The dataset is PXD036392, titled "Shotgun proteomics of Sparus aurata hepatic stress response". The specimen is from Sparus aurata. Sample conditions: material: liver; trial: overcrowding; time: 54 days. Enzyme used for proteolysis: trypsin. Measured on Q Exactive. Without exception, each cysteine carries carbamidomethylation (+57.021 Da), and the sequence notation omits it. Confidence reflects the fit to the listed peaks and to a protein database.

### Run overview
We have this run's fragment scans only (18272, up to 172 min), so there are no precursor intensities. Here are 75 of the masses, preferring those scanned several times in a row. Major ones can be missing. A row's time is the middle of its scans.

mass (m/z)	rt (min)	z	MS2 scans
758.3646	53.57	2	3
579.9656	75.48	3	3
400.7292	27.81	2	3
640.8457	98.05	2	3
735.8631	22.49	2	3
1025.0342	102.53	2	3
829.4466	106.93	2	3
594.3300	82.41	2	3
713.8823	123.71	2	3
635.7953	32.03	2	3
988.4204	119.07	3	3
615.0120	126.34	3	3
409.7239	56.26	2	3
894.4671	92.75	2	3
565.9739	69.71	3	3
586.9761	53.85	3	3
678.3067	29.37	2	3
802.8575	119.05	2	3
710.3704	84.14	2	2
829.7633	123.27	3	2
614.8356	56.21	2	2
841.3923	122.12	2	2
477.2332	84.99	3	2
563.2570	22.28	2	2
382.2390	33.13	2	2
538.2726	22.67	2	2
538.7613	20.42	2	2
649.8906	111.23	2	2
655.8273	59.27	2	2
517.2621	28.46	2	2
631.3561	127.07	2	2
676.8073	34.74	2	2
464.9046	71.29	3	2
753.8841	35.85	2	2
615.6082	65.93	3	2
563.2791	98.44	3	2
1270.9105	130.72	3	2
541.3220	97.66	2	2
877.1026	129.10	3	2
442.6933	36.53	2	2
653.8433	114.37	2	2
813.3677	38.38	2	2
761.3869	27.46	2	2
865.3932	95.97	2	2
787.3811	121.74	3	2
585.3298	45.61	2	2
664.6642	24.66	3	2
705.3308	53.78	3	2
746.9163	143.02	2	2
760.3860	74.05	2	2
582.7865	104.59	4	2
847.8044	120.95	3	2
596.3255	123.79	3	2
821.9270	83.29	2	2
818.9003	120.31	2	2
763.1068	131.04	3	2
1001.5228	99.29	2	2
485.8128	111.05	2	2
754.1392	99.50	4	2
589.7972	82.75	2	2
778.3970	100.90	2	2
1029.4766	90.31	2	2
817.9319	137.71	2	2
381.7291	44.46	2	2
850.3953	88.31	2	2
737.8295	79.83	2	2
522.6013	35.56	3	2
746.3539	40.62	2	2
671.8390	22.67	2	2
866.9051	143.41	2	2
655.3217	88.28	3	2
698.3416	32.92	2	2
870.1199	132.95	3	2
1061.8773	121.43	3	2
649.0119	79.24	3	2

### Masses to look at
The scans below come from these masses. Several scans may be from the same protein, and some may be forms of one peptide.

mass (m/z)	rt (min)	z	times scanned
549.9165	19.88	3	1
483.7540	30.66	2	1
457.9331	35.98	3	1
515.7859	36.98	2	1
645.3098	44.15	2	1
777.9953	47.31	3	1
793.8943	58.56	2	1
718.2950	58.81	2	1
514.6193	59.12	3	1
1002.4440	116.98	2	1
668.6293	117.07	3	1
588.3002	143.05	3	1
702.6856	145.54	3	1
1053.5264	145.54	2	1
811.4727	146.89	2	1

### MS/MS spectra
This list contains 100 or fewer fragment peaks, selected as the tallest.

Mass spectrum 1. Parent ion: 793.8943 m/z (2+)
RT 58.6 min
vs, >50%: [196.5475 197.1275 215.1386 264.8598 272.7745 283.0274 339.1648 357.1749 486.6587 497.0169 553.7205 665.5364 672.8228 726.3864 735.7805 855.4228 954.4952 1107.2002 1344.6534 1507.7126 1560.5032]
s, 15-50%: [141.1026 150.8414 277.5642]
Fragment annotation: 215.14 is a2 | 339.16 is b3-H2O | 357.17 is b3 | 672.82 is y11++ | 726.39 is y6 | 855.42 is y7 | 954.50 is y8 | 1344.65 is y11
Peptide: ELNFEVETHNNLK (90%)

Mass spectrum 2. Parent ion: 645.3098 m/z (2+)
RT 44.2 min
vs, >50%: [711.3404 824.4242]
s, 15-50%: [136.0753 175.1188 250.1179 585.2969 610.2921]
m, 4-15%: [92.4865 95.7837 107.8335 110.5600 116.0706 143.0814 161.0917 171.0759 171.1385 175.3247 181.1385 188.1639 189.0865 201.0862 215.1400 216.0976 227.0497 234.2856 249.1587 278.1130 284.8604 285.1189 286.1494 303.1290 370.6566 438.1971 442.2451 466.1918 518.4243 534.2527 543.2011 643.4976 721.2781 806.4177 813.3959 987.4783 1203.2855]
Fragment annotation: 136.08 is immonium Y | 161.09 is a2 | 171.08 is b2-H2O | 175.12 is y1 | 189.09 is b2 | 215.14 is LT internal | 216.10 is TN internal | 250.12 is NY-CO internal | 278.11 is NY internal | 285.12 is b3-H2O | 286.15 is y2-NH3 | 303.13 is b3 | 438.20 is a4 | 466.19 is b4 | 610.29 is y5 | 711.34 is y6 | 806.42 is y7-H2O | 824.42 is y7 | 987.48 is y8
Peptide: STNYLTSGYQR (99%)

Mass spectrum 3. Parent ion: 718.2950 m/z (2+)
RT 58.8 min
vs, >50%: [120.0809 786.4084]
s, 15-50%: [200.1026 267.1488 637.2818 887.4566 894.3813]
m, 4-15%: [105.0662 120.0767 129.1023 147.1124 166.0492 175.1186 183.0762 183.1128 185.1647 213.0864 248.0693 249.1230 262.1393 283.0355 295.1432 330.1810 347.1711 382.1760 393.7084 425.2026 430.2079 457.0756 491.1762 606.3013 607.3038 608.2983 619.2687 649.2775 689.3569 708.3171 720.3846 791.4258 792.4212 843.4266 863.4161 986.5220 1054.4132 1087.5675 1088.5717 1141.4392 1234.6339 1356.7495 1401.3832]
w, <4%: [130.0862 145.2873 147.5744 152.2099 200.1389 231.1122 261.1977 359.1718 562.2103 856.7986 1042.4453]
Fragment annotation: 120.08 is immonium F | 129.10 is y1-H2O | 130.09 is y1-NH3 | 147.11 is y1 | 213.09 is PD internal | 248.07 is SC internal | 262.14 is y2 | 267.15 is a2 | 295.14 is b2 | 382.18 is b3 | 425.20 is y3 | 491.18 is PDYD internal | 619.27 is y5-H2O | 637.28 is y5 | 708.32 is y6 | 894.38 is y8 | 1054.41 is y9 | 1141.44 is y10
Peptide: FFSCGEAPDYDK (99%)

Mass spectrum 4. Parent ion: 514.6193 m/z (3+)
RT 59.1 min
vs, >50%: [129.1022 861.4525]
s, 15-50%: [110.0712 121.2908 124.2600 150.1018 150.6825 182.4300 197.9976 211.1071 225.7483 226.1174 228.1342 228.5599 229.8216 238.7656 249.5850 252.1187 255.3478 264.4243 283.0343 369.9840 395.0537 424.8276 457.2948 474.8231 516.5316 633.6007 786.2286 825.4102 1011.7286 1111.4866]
Fragment annotation: 211.11 is b2-NH3 | 228.13 is b2 | 861.45 is y8
Peptide: VQIPDKPGATVNFR (60%)

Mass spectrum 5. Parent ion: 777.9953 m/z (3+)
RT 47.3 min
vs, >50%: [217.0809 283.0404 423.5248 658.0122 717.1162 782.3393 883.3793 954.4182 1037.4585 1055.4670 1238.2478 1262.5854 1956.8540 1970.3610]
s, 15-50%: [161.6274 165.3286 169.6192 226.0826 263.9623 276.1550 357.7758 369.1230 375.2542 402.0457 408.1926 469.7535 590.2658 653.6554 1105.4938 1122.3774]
Fragment annotation: 226.08 is b2-H2O | 408.19 is y3 | 782.34 is y7 | 883.38 is y8 | 954.42 is y9 | 1037.46 is y10-H2O | 1055.47 is y10
Peptide: (+42.01)-SNTDEGSVATDSATATDSTACTK (60%)

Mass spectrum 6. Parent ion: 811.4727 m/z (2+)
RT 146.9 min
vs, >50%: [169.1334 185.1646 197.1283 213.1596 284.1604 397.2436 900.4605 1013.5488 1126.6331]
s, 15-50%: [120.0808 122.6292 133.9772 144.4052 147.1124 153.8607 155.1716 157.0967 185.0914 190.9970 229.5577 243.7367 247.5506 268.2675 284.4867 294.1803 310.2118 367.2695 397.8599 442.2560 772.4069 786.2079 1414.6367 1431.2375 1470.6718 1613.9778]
Fragment annotation: 120.08 is immonium F | 147.11 is y1 | 157.10 is SP-CO internal | 169.13 is PV-CO internal | 185.09 is SP internal | 185.16 is a2 | 197.13 is PV internal | 213.16 is b2 | 284.16 is VSP internal | 294.18 is y2 | 310.21 is PVI internal | 397.24 is b4 | 772.41 is y6 | 900.46 is y7 | 1013.55 is y8 | 1126.63 is y9
Peptide: LVSPVILQSMFIFK (99%)

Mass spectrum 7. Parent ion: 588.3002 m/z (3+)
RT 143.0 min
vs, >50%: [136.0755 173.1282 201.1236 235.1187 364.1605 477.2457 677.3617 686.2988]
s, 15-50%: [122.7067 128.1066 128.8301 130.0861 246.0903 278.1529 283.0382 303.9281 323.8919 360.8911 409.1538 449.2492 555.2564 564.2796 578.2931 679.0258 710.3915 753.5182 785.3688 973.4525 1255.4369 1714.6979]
Fragment annotation: 130.09 is y1-NH3 | 136.08 is immonium Y | 173.13 is a2 | 201.12 is b2 | 235.12 is PH internal | 246.09 is MN internal | 278.15 is y2 | 364.16 is PHE internal | 409.15 is MNY internal | 477.25 is PHEI internal | 555.26 is y4 | 564.28 is b5 | 677.36 is b6 | 686.30 is y5 | 785.37 is y6 | 973.45 is y8
Peptide: VTPHEIISTVMNYMK (99%)

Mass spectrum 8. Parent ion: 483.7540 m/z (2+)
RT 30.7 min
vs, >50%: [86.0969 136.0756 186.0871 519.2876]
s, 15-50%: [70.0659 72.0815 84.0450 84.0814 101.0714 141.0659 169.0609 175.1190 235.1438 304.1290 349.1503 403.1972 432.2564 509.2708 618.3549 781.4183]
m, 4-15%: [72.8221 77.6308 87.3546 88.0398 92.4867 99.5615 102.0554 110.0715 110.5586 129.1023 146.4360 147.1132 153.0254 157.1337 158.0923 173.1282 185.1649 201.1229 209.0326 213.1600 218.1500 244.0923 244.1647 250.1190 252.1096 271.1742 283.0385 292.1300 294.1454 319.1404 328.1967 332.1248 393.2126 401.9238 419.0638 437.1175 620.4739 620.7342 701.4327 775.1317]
Fragment annotation: 72.08 is immonium V | 86.10 is immonium L/I | 136.08 is immonium Y | 158.09 is a2 | 169.06 is b2-NH3 | 175.12 is y1 | 186.09 is b2 | 271.17 is y2-NH3 | 328.20 is y3-NH3 | 332.12 is b3-NH3 | 349.15 is b3 | 432.26 is y4 | 519.29 is y5 | 618.35 is y6 | 781.42 is y7
Peptide: ANYVSSGLR (99%)

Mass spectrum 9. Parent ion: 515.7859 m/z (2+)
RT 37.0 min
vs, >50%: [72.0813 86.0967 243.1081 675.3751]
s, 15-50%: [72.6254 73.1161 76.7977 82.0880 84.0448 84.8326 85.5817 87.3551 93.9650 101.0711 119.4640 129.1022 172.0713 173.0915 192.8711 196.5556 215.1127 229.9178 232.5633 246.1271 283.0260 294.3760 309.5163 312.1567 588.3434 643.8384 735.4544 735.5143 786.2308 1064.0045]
Fragment annotation: 72.08 is immonium V | 86.10 is immonium L/I | 172.07 is b3 | 215.11 is a4 | 243.11 is b4 | 588.34 is y6 | 675.38 is y7
Peptide: GGGALSAVAATR (90%)

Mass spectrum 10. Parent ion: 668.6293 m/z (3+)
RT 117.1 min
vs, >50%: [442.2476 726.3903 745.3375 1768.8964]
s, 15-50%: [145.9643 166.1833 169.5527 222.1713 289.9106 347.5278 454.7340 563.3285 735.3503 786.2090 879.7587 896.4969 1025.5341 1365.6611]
Fragment annotation: 563.33 is y4 | 726.39 is y5 | 896.50 is y7 | 1025.53 is y8 | 1365.66 is y12-NH3
Peptide: DSGTCTDGGQEGLYQFLR (60%)

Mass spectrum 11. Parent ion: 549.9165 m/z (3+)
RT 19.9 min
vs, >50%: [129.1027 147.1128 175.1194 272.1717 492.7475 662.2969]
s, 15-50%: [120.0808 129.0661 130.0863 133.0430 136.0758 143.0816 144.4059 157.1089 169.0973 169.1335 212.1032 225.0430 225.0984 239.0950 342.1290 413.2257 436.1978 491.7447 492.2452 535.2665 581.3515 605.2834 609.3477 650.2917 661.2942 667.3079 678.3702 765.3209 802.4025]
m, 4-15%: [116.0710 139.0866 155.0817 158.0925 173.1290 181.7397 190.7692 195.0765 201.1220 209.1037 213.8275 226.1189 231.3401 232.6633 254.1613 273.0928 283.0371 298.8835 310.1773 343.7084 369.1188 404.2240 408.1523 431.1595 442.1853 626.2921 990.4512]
Fragment annotation: 129.07 is b2 | 133.04 is immonium C(cam) | 157.11 is y1-H2O | 158.09 is y1-NH3 | 175.12 is y1 | 413.23 is b4 | 436.20 is y3 | 535.27 is y4 | 581.35 is a6 | 609.35 is b6 | 650.29 is y5 | 765.32 is y6
Peptide: AGQRPVCNDDVCTR (99%)

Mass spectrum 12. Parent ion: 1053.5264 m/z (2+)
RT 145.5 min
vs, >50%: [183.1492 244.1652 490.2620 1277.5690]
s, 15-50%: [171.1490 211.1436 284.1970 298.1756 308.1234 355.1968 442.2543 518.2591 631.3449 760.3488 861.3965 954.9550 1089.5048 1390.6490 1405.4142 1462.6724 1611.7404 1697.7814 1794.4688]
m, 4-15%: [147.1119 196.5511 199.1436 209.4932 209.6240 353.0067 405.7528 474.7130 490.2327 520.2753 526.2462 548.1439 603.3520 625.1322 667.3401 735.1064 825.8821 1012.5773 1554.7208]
Fragment annotation: 147.11 is y1 | 171.15 is a2 | 199.14 is b2 | 298.18 is PLS internal | 308.12 is SGY internal | 355.20 is PLSG internal | 518.26 is PLSGY internal | 526.25 is y4 | 631.34 is PLSGYI internal | 760.35 is y6 | 861.40 is y7 | 1089.50 is y9 | 1277.57 is y11 | 1390.65 is y12 | 1697.78 is y15
Peptide: VVPLSGYIGMVETFSSYEK (99%)

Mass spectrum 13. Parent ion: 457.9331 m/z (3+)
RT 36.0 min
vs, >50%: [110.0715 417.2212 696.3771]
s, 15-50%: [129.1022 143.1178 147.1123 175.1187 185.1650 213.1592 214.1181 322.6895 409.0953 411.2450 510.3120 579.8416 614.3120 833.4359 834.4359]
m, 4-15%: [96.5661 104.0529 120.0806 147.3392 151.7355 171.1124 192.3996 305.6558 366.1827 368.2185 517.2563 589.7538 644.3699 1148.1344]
Fragment annotation: 110.07 is immonium H | 175.12 is y1 | 185.17 is VL-CO internal | 213.16 is VL internal | 214.12 is b3 | 411.25 is y3 | 417.22 is y7++ | 510.31 is y4 | 579.84 is y10++ | 696.38 is y6 | 833.44 is y7
Peptide: GGVVLIHGEVVHR (99%)

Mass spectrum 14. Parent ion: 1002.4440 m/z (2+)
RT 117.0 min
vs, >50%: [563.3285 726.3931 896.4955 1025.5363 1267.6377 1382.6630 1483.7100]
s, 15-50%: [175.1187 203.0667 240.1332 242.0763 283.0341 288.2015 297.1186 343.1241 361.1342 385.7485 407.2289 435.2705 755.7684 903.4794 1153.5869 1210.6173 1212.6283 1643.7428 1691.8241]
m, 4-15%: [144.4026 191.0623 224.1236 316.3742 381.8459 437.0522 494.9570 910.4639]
Fragment annotation: 175.12 is y1 | 203.07 is b2 | 242.08 is b3-H2O | 288.20 is y2 | 343.12 is b4-H2O | 361.13 is b4 | 435.27 is y3 | 563.33 is y4 | 726.39 is y5 | 896.50 is y7 | 1025.54 is y8 | 1153.59 is y9 | 1210.62 is y10 | 1267.64 is y11 | 1382.66 is y12 | 1483.71 is y13 | 1643.74 is y14
Peptide: DSGTCTDGGQEGLYQFLR (99%)

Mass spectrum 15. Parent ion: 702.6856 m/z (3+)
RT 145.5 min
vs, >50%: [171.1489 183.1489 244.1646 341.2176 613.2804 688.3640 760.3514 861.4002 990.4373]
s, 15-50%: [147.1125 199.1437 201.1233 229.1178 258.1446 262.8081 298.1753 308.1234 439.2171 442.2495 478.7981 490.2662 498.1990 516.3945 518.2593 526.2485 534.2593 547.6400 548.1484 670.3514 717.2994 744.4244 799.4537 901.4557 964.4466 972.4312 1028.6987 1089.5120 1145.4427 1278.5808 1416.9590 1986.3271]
The same neutral mass as scan 12, at another charge and at about the same time. Shared peaks include scan 12's b2, y1, y4, y6, y7 and y9.
Fragment annotation: 147.11 is y1 | 171.15 is a2 | 199.14 is b2 | 258.14 is y2-H2O | 298.18 is PLS internal | 308.12 is SGY internal | 439.22 is y3 | 518.26 is PLSGY internal | 526.25 is y4 | 613.28 is y5 | 760.35 is y6 | 861.40 is y7 | 972.43 is y8-H2O | 990.44 is y8 | 1089.51 is y9
Peptide: VVPLSGYIGMVETFSSYEK (99%)

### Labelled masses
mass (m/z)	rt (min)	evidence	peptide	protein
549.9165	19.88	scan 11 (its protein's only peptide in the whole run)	AGQRPVCNDDVCTR	prxl2b (rests on one peptide)
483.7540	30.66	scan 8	ANYVSSGLR	ALDH2
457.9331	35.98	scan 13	GGVVLIHGEVVHR	PHYHD1
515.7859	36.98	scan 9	GGGALSAVAATR	SRP54
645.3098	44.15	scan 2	STNYLTSGYQR	Alpha-2-macroglobulin bait region domain-containing protein (A0A671UBV1)
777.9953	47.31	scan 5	(+42.01)-SNTDEGSVATDSATATDSTACTK (uncertain)	CASP6, if the peptide is right
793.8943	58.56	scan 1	ELNFEVETHNNLK	CASP6
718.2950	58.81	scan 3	FFSCGEAPDYDK	GSTM3
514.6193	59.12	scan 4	VQIPDKPGATVNFR (uncertain)	EIF4G1, if the peptide is right
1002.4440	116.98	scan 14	DSGTCTDGGQEGLYQFLR	aldh16a1
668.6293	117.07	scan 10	DSGTCTDGGQEGLYQFLR (uncertain)	aldh16a1, if the peptide is right
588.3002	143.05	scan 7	VTPHEIISTVMNYMK	Si:ch211-93g23.2 (A0A671Y8Z8)
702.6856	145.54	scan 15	VVPLSGYIGMVETFSSYEK	Si:ch211-93g23.2 (A0A671Y8Z8)
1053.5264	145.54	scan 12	VVPLSGYIGMVETFSSYEK	Si:ch211-93g23.2 (A0A671Y8Z8)
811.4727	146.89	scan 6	LVSPVILQSMFIFK	PHYHD1

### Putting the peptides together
- Scans 6 and 13: 2 peptides of Phytanoyl-CoA dioxygenase domain-containing protein 1 (PHYHD1, A0A671W6S3). These scans cover residues 146-159 and 245-257 of its 302 residues.
- Scans 7, 12 and 15: 2 peptides of Si:ch211-93g23.2 (LOC115576828, A0A671Y8Z8). These scans cover residues 20-34 and 205-223 of its 270 residues.